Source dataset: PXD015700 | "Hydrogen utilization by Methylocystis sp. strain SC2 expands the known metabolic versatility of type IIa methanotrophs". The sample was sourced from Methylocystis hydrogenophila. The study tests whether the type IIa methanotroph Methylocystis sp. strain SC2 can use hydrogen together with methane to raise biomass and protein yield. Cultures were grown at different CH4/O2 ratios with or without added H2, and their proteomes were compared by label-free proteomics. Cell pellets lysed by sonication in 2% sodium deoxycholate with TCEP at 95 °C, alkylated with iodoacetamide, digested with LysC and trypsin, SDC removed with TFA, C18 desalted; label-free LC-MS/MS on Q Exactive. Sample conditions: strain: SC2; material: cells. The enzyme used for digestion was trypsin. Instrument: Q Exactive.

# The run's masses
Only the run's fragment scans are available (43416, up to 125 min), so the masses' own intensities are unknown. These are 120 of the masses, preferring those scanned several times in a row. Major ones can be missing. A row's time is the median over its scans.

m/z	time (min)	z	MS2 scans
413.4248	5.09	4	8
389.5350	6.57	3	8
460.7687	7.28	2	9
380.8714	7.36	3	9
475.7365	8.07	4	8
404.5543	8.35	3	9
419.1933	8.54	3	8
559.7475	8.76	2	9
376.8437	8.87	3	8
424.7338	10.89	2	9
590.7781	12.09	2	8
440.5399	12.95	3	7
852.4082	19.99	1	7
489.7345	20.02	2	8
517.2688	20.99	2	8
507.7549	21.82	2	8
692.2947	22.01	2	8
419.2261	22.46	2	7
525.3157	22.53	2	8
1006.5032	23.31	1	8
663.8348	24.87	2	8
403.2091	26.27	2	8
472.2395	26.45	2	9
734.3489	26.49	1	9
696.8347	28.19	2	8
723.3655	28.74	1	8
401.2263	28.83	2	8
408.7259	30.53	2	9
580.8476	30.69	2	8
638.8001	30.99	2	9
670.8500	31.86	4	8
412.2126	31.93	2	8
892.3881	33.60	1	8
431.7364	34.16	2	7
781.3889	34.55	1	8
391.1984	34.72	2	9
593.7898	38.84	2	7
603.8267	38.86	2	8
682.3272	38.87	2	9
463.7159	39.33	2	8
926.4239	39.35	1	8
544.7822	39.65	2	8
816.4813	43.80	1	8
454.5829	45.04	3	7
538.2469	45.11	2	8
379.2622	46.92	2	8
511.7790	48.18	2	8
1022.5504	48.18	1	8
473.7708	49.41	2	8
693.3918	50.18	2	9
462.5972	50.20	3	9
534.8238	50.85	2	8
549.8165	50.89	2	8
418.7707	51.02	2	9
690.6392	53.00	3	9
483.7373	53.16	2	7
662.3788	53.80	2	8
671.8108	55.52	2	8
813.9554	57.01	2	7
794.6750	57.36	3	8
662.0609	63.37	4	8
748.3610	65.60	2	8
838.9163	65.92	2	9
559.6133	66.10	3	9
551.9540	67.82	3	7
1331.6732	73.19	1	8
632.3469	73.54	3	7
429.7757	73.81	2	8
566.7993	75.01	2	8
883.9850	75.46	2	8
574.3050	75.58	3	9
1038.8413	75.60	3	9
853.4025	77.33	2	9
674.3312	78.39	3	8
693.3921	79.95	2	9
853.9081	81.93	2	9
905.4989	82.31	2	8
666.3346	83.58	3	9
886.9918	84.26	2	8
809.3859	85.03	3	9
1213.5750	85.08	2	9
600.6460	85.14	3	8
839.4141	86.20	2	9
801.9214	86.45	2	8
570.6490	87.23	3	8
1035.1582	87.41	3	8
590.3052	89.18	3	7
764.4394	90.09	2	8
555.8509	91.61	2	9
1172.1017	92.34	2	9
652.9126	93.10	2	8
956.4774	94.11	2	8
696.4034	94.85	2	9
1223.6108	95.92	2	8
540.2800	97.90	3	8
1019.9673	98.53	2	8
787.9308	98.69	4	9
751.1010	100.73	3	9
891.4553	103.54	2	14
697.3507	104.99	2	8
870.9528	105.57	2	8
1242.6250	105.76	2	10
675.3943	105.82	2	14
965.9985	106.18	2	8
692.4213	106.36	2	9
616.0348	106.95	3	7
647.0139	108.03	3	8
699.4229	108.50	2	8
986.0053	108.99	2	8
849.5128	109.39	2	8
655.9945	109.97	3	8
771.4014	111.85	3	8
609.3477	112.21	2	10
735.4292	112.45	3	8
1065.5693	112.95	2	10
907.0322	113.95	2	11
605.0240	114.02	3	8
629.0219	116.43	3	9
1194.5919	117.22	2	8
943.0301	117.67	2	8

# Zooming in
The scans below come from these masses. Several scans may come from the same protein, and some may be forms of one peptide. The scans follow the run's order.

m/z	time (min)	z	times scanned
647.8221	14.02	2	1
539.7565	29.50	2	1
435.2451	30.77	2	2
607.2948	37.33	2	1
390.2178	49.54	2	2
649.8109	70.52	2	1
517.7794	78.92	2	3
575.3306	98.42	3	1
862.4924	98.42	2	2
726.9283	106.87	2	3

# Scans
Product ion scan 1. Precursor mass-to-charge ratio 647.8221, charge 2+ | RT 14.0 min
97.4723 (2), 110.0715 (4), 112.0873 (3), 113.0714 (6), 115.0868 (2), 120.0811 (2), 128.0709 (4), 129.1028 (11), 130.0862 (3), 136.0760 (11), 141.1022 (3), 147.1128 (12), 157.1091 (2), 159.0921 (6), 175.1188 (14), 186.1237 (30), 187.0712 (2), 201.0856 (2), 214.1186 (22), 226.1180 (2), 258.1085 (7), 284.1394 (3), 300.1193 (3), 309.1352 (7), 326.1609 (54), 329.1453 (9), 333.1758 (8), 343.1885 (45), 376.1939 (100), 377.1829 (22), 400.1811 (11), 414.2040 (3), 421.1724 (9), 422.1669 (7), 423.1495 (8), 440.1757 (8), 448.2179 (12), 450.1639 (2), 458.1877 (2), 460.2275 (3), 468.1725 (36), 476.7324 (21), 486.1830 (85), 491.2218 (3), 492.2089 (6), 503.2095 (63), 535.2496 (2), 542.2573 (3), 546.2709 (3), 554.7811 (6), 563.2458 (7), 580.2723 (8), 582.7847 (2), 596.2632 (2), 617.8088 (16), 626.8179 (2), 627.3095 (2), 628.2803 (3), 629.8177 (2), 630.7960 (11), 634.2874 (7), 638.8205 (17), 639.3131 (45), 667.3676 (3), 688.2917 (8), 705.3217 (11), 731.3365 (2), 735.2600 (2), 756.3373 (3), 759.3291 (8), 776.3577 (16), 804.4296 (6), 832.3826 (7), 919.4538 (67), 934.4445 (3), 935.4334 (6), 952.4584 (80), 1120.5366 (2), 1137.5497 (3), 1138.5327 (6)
Suggested sequence: WRPVQHDGSGR [very strong]
Fragment ions:
mz,ion
110.0715,imm. H
112.0873,imm. R-NH3
157.1091,y1-H2O
159.0921,imm. W
175.1188,y1
326.1609,b2-NH3
343.1885,b2
376.1939,y4
460.2275,b7++
476.7324,y9++
491.2218,y5
546.2709,y10-NH3++
554.7811,y10++
628.2803,y6
638.8205,precursor-H2O++
639.3131,precursor-NH3++
667.3676,b5
756.3373,y7
804.4296,b6
919.4538,b7
934.4445,y9-H2O
935.4334,y9-NH3
952.4584,y9
1120.5366,b10

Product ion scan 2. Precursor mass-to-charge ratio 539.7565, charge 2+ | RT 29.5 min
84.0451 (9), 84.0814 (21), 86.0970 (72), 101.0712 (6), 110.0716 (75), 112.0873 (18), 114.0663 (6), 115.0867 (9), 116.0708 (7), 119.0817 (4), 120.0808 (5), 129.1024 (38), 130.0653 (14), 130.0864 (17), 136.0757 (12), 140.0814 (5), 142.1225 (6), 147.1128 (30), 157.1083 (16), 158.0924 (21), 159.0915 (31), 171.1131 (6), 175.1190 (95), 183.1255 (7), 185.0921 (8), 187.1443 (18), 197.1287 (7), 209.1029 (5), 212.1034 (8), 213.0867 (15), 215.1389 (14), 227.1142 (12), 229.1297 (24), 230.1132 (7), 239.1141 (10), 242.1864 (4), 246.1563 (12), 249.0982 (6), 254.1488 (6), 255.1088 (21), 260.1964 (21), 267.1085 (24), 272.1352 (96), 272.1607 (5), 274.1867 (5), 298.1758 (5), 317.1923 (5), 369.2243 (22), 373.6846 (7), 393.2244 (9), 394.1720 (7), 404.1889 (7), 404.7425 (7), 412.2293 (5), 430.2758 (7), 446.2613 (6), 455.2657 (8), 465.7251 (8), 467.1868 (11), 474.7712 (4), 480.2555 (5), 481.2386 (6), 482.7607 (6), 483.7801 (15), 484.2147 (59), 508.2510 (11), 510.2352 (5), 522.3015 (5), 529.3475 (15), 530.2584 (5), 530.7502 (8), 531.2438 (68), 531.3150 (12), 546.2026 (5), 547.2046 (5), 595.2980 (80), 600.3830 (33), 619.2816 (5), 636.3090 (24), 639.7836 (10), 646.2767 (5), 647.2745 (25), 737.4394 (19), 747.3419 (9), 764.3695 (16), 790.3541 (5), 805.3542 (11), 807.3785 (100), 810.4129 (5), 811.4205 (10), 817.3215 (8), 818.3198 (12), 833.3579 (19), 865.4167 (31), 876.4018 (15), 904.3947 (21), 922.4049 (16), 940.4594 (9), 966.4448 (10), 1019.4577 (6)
Suggested sequence: RDPDYWAR [very strong]
Fragment ions:
mz,ion
112.0873,imm. R-NH3
136.0757,imm. Y
157.1083,y1-H2O
158.0924,y1-NH3
159.0915,imm. W
175.1190,y1
185.0921,internal DP-CO
213.0867,internal DP
229.1297,y2-NH3
246.1563,y2
255.1088,b2-NH3
272.1352,b2
404.1889,y6++
467.1868,b4-NH3
484.2147,b4
530.7502,precursor-H2O++
531.2438,precursor-NH3++
595.2980,y4
619.2816,a5
647.2745,b5
790.3541,y6-NH3
807.3785,y6
833.3579,b6
876.4018,a7
904.3947,b7
922.4049,y7

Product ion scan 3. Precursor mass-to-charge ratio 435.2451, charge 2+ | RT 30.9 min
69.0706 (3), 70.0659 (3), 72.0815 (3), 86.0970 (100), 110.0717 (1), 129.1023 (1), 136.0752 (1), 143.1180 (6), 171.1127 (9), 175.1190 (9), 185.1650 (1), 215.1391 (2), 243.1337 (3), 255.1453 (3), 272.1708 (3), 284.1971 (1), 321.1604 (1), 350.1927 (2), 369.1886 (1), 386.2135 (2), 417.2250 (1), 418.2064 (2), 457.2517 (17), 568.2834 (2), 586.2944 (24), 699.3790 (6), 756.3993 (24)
Suggested sequence: IGIEANPR [very strong]
Fragment ions:
mz,ion
70.0659,imm. P
86.0970,imm. L/I
143.1180,a2
171.1127,b2
175.1190,y1
215.1391,internal IE-CO
243.1337,internal IE
255.1453,y2-NH3
272.1708,y2
284.1971,b3
350.1927,y6++
369.1886,y3-NH3
386.2135,y3
457.2517,y4
568.2834,y5-H2O
586.2944,y5
699.3790,y6
756.3993,y7

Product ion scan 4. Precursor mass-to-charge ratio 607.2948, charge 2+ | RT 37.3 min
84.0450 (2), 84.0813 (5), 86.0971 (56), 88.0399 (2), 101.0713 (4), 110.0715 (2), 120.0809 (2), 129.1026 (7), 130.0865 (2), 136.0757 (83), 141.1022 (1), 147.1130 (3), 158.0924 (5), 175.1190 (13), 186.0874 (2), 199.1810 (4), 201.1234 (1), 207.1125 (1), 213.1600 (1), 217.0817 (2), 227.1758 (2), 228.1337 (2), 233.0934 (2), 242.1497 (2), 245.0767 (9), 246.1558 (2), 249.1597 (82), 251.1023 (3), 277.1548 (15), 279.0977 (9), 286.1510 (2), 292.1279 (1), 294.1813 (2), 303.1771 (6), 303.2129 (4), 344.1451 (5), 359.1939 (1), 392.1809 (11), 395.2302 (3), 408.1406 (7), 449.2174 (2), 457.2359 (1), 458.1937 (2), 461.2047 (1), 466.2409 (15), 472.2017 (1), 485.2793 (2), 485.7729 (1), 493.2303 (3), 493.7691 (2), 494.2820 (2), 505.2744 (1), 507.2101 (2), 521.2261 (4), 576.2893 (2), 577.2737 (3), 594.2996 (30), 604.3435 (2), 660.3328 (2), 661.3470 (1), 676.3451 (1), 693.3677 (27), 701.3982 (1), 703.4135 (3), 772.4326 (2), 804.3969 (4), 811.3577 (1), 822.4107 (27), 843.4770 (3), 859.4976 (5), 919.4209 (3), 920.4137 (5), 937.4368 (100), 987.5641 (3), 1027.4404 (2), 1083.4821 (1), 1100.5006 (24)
Suggested sequence: IYDEVQYQR [very strong]
Fragment ions:
mz,ion
84.0450,imm. E-H2O
86.0971,imm. L/I
88.0399,imm. D
101.0713,imm. Q
136.0757,imm. Y
158.0924,y1-NH3
175.1190,y1
217.0817,internal DE-CO
228.1337,internal VQ
245.0767,internal DE
249.1597,a2
251.1023,internal YD-CO
277.1548,b2
279.0977,internal YD
286.1510,y2-NH3
292.1279,internal QY
303.1771,y2
344.1451,internal DEV
392.1809,b3
408.1406,internal YDE
449.2174,y3-NH3
466.2409,y3
472.2017,internal DEVQ
493.2303,a4
507.2101,internal YDEV
521.2261,b4
576.2893,y4-H2O
577.2737,y4-NH3
594.2996,y4
676.3451,y5-NH3
693.3677,y5
804.3969,y6-H2O
822.4107,y6
919.4209,y7-H2O
920.4137,y7-NH3
937.4368,y7
1083.4821,y8-NH3
1100.5006,y8

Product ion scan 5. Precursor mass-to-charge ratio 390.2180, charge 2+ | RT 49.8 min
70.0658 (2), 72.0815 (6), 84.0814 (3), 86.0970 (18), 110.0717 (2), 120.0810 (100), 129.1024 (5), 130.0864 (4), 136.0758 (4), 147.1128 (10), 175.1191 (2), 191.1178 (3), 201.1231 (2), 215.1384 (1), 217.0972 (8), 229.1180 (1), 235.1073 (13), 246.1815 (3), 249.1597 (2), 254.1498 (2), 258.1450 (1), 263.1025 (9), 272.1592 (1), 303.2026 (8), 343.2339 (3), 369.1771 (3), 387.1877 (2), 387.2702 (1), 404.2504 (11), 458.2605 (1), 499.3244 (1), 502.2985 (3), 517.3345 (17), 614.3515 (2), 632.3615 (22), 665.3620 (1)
Suggested sequence: FDLTGVK [very strong]
Fragment ions:
mz,ion
72.0815,imm. V
84.0814,imm. K-NH3
86.0970,imm. L/I
120.0810,imm. F
129.1024,y1-H2O
130.0864,y1-NH3
147.1128,y1
201.1231,internal DL-CO
215.1384,internal LT
229.1180,internal DL
235.1073,a2
246.1815,y2
254.1498,internal LTG-H2O
258.1450,internal TGV
263.1025,b2
272.1592,internal LTG
303.2026,y3
387.1877,internal DLTG
404.2504,y4
499.3244,y5-H2O
517.3345,y5
614.3515,y6-H2O
632.3615,y6

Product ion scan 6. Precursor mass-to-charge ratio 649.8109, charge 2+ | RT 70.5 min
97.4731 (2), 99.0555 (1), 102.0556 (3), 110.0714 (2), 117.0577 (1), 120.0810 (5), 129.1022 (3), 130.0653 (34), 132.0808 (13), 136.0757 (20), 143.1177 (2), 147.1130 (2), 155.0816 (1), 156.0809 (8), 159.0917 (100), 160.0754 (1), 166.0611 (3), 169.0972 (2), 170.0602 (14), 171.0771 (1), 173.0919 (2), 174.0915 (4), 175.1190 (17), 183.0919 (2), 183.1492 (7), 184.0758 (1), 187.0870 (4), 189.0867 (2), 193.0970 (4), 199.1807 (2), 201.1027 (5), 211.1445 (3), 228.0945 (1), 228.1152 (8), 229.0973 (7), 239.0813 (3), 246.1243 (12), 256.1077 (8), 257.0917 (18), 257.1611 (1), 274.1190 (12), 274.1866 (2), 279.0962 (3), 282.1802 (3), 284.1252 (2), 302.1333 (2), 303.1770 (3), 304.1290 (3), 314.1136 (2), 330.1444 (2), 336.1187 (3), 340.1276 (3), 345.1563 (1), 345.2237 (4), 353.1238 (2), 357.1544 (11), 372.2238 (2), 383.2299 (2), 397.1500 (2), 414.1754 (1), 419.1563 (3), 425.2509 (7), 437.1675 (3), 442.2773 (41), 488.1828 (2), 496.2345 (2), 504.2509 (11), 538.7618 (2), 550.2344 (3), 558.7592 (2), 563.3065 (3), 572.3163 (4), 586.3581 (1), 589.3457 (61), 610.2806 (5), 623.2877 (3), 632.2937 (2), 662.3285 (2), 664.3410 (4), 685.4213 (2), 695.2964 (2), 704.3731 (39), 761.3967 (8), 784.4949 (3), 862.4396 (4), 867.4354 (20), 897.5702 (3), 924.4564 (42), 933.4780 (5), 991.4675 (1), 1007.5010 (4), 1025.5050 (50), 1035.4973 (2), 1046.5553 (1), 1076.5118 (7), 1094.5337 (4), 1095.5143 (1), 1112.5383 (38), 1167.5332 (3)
Suggested sequence: WSTGYDFPAVR [very strong]
Fragment ions:
mz,ion
120.0810,imm. F
136.0757,imm. Y
159.0917,imm. W
169.0972,internal PA
171.0771,internal ST-H2O
175.1190,y1
189.0867,internal ST
246.1243,a2
256.1077,b2-H2O
257.1611,y2-NH3
274.1190,b2
274.1866,y2
279.0962,internal YD
336.1187,internal GYD
345.2237,y3
357.1544,b3-H2O
414.1754,b4-H2O
425.2509,y4-NH3
437.1675,internal TGYD
442.2773,y4
504.2509,y9-H2O++
572.3163,y5-NH3
589.3457,y5
704.3731,y6
867.4354,y7
924.4564,y8
1007.5010,y9-H2O
1025.5050,y9
1094.5337,y10-H2O
1095.5143,y10-NH3
1112.5383,y10
Likely co-fragmented peptide: ATEVIVVTIGPAK/2 at m/z 649.39, with y1 147.1130, b2 173.0919, b3 302.1333, y4 372.2238, y6 586.3581, y7 685.4213, y8 784.4949

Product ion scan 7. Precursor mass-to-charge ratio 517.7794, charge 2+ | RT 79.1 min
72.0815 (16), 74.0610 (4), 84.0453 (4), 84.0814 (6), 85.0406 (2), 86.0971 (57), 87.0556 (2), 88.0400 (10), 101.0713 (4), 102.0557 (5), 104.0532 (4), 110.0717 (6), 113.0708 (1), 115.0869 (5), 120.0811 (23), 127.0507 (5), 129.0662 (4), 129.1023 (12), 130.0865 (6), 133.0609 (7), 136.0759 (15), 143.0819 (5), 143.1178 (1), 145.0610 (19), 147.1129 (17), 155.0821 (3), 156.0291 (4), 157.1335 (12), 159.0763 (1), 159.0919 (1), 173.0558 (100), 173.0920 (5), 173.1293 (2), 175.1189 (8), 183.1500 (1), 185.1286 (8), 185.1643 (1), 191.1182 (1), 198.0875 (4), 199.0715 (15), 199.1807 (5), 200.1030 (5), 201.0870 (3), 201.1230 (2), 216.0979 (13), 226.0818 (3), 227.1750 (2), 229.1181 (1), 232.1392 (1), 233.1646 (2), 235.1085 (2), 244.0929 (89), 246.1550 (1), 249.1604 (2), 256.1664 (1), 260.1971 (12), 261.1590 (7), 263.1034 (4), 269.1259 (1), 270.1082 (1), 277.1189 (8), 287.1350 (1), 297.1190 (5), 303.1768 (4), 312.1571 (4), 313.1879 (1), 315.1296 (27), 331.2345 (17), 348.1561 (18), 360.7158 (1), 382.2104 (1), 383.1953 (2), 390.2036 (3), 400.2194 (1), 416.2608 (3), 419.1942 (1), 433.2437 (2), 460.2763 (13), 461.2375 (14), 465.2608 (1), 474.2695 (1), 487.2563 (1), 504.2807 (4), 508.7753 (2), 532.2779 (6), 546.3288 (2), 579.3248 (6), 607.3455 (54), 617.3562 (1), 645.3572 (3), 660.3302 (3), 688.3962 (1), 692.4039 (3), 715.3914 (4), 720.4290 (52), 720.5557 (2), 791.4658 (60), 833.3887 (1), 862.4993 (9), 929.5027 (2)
Suggested sequence: DGAALFEALK [very strong]
Fragment ions:
mz,ion
84.0453,imm. E-H2O
84.0814,imm. K-NH3
86.0971,imm. L/I
88.0400,a1
101.0713,internal GA-CO
102.0557,imm. E
115.0869,internal AA-CO
120.0811,imm. F
129.0662,internal GA
129.1023,y1-H2O
130.0865,y1-NH3
143.0819,internal AA
145.0610,a2
147.1129,y1
157.1335,internal AL-CO
173.0558,b2
173.0920,internal EA-CO
185.1286,internal AL
200.1030,internal GAA
201.0870,internal EA
216.0979,a3
226.0818,b3-H2O
233.1646,internal LF-CO
244.0929,b3
256.1664,internal AAL
260.1971,y2
261.1590,internal LF
277.1189,internal FE
287.1350,a4
297.1190,b4-H2O
313.1879,internal GAAL
315.1296,b4
331.2345,y3
348.1561,internal FEA
360.7158,y6++
390.2036,internal LFE
460.2763,y4
461.2375,internal ALFE
508.7753,precursor-H2O++
607.3455,y5
720.4290,y6
791.4658,y7
862.4993,y8

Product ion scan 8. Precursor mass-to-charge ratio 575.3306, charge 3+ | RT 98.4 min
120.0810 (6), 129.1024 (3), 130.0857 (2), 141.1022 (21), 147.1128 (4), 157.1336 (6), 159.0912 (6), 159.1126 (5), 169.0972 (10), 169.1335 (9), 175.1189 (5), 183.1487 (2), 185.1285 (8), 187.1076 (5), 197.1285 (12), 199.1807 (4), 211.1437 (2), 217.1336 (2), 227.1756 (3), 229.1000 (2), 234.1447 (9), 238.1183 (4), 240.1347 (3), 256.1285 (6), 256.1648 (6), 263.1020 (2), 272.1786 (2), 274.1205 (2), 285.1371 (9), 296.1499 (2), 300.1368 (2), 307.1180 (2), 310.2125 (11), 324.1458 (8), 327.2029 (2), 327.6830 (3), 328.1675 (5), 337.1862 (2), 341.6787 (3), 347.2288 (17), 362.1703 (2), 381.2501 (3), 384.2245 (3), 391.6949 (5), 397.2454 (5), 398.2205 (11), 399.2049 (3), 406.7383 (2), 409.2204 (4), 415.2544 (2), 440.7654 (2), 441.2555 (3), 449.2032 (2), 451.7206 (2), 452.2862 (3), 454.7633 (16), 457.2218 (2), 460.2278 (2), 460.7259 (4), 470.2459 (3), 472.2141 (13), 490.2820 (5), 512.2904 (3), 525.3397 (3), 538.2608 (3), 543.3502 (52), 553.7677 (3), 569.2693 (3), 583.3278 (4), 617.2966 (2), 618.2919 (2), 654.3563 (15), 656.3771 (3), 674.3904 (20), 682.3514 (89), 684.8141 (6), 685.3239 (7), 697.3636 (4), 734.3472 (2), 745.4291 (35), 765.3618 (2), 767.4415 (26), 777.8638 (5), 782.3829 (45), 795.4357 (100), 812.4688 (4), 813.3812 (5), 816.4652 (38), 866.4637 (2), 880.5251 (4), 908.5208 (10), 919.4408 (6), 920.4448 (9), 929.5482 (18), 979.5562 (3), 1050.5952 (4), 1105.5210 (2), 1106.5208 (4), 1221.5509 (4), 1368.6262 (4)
Suggested sequence: DREAPLILAAMPVLSK [very strong]
Fragment ions:
mz,ion
129.1024,y1-H2O
130.0857,y1-NH3
141.1022,internal AP-CO
147.1128,y1
157.1336,internal LA-CO
169.0972,internal AP
169.1335,internal PV-CO
183.1487,internal PL-CO
185.1285,internal LA
197.1285,internal PV
199.1807,internal LI-CO
211.1437,internal PL
227.1756,internal LI
229.1000,internal MP
234.1447,y2
256.1648,internal LAA
272.1786,y5++
274.1205,internal AAM
285.1371,b5++
300.1368,internal AMP
310.2125,internal PVL
328.1675,internal MPV
341.6787,b6++
347.2288,y3
397.2454,internal PVLS
398.2205,b7++
399.2049,internal AMPV
441.2555,internal MPVL
454.7633,b8++
472.2141,b4
490.2820,b9++
525.3397,y5-H2O
543.3502,y5
569.2693,b5
654.3563,a6
656.3771,y6-H2O
674.3904,y6
682.3514,b6
745.4291,y7
767.4415,a7
795.4357,b7
816.4652,y8
880.5251,a8
908.5208,b8
929.5482,y9
979.5562,b9
1050.5952,b10

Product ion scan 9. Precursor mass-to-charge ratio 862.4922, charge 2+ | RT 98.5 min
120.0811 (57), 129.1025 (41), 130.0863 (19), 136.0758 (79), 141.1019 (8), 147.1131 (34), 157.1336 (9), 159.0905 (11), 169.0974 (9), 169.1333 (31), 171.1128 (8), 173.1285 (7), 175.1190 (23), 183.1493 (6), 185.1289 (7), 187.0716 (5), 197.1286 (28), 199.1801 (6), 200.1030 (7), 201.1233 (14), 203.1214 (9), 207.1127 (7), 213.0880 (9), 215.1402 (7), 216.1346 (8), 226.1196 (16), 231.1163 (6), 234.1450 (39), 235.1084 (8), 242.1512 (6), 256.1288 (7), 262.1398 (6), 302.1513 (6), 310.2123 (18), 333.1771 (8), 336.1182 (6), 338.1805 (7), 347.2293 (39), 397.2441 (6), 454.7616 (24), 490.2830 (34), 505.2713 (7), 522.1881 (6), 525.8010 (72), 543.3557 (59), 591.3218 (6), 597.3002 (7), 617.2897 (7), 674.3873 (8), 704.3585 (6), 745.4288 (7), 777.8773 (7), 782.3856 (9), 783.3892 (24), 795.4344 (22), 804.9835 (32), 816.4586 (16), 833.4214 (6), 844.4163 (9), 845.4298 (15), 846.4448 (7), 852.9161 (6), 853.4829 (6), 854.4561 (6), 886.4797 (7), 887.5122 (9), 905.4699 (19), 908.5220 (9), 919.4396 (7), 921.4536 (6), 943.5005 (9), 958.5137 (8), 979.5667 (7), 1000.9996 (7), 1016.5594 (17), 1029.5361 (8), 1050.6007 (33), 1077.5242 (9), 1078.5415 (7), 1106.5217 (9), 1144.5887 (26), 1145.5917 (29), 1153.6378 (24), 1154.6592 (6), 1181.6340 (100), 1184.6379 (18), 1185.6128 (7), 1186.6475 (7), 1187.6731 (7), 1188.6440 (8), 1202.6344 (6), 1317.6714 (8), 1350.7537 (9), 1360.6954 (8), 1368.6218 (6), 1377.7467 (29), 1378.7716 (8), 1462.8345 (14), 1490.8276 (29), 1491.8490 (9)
The same neutral mass as scan 8, in a different charge state and at about the same time. Shared peaks include scan 8's b10, y1, y2, y3, y5, y6, y7 and y8.
Suggested sequence: DREAPLILAAMPVLSK [very strong]
Fragment ions:
mz,ion
129.1025,y1-H2O
130.0863,y1-NH3
141.1019,internal AP-CO
147.1131,y1
157.1336,internal LA-CO
169.0974,internal AP
169.1333,internal PV-CO
173.1285,internal LS-CO
185.1289,internal LA
197.1286,internal PV
201.1233,internal LS
216.1346,y2-H2O
234.1450,y2
310.2123,internal PVL
347.2293,y3
397.2441,internal PVLS
454.7616,b8++
490.2830,b9++
525.8010,b10++
543.3557,y5
591.3218,b11++
674.3873,y6
745.4288,y7
795.4344,b7
804.9835,y15++
816.4586,y8
853.4829,precursor-H2O++
908.5220,b8
979.5667,b9
1050.6007,b10
1153.6378,a11
1181.6340,b11
1377.7467,b13
1490.8276,b14

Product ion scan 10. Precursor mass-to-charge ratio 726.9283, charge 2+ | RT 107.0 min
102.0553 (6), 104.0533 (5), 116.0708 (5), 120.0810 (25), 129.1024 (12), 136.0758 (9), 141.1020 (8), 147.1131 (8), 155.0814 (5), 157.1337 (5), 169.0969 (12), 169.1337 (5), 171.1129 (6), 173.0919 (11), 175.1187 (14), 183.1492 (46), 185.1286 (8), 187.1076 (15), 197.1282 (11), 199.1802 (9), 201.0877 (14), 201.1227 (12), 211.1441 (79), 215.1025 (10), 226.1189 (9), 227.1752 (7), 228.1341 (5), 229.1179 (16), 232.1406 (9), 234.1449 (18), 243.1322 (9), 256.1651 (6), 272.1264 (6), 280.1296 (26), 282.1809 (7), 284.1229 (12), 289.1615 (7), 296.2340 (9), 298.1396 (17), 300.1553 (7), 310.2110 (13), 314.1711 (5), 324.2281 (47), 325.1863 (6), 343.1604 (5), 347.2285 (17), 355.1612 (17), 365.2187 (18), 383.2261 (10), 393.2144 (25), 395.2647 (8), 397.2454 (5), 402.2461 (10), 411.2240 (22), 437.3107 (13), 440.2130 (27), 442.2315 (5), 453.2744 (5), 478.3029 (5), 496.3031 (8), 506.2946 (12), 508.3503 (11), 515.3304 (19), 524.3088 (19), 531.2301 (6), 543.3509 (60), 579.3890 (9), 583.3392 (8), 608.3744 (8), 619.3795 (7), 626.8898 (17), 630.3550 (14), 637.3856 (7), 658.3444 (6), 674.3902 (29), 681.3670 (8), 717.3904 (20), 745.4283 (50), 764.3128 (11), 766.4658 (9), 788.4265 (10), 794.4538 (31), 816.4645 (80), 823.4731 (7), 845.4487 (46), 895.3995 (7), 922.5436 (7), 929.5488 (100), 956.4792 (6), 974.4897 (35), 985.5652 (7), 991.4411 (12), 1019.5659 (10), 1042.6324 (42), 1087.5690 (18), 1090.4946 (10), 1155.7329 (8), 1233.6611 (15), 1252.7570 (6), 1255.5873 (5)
Relative to scan 9, this peptide measures about 271.13 Da lighter. Shared peaks include that scan's y1, y2, y3, y5, y6, y7 and y8. Moved by the same mass: scan 9's b7 to 524.3088 (b5 here), b8 to 637.3856 (b6 here).
Suggested sequence: EAPLILAAMPVLSK [very strong]
Fragment ions:
mz,ion
102.0553,a1
104.0533,imm. M
129.1024,y1-H2O
147.1131,y1
173.0919,a2
201.0877,b2
234.1449,y2
256.1651,internal LAA
280.1296,b3-H2O
282.1809,internal APL
298.1396,b3
310.2110,internal PVL
324.2281,internal PLI
347.2285,y3
383.2261,a4
393.2144,b4-H2O
395.2647,internal APLI
397.2454,internal PVLS
411.2240,b4
437.3107,internal PLIL
506.2946,b5-H2O
508.3503,internal PLILA
524.3088,b5
543.3509,y5
579.3890,internal PLILAA
619.3795,b6-H2O
626.8898,y12++
637.3856,b6
674.3902,y6
745.4283,y7
816.4645,y8
929.5488,y9
1042.6324,y10

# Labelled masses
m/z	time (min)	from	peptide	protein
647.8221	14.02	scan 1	WRPVQHDGSGR	ABC transporter substrate-binding protein (A0ABX6EM08)
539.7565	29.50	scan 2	RDPDYWAR	ABC transporter substrate-binding protein (A0ABX6EM08)
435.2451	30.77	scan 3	IGIEANPR	ABC transporter substrate-binding protein (A0ABX6EM08)
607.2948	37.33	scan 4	IYDEVQYQR	ABC transporter substrate-binding protein (A0ABX6EM08)
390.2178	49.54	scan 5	FDLTGVK	a variant or close relative of ABC transporter substrate-binding protein (A0ABX6EM08)
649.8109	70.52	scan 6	WSTGYDFPAVR	ABC transporter substrate-binding protein (A0ABX6EM08)
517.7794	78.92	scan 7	DGAALFEALK	ABC transporter substrate-binding protein (A0ABX6EM08)
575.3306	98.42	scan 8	DREAPLILAAMPVLSK	ABC transporter substrate-binding protein (A0ABX6EM08)
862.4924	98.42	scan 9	DREAPLILAAMPVLSK	ABC transporter substrate-binding protein (A0ABX6EM08)
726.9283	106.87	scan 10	EAPLILAAMPVLSK	ABC transporter substrate-binding protein (A0ABX6EM08)

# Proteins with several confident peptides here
- Scans 1, 2, 3, 4, 5, 6, 7, 8, 9 and 10: 9 peptides of ABC transporter substrate-binding protein (F7D13_10795, A0ABX6EM08, Methylocystis rosea) or of its close relatives.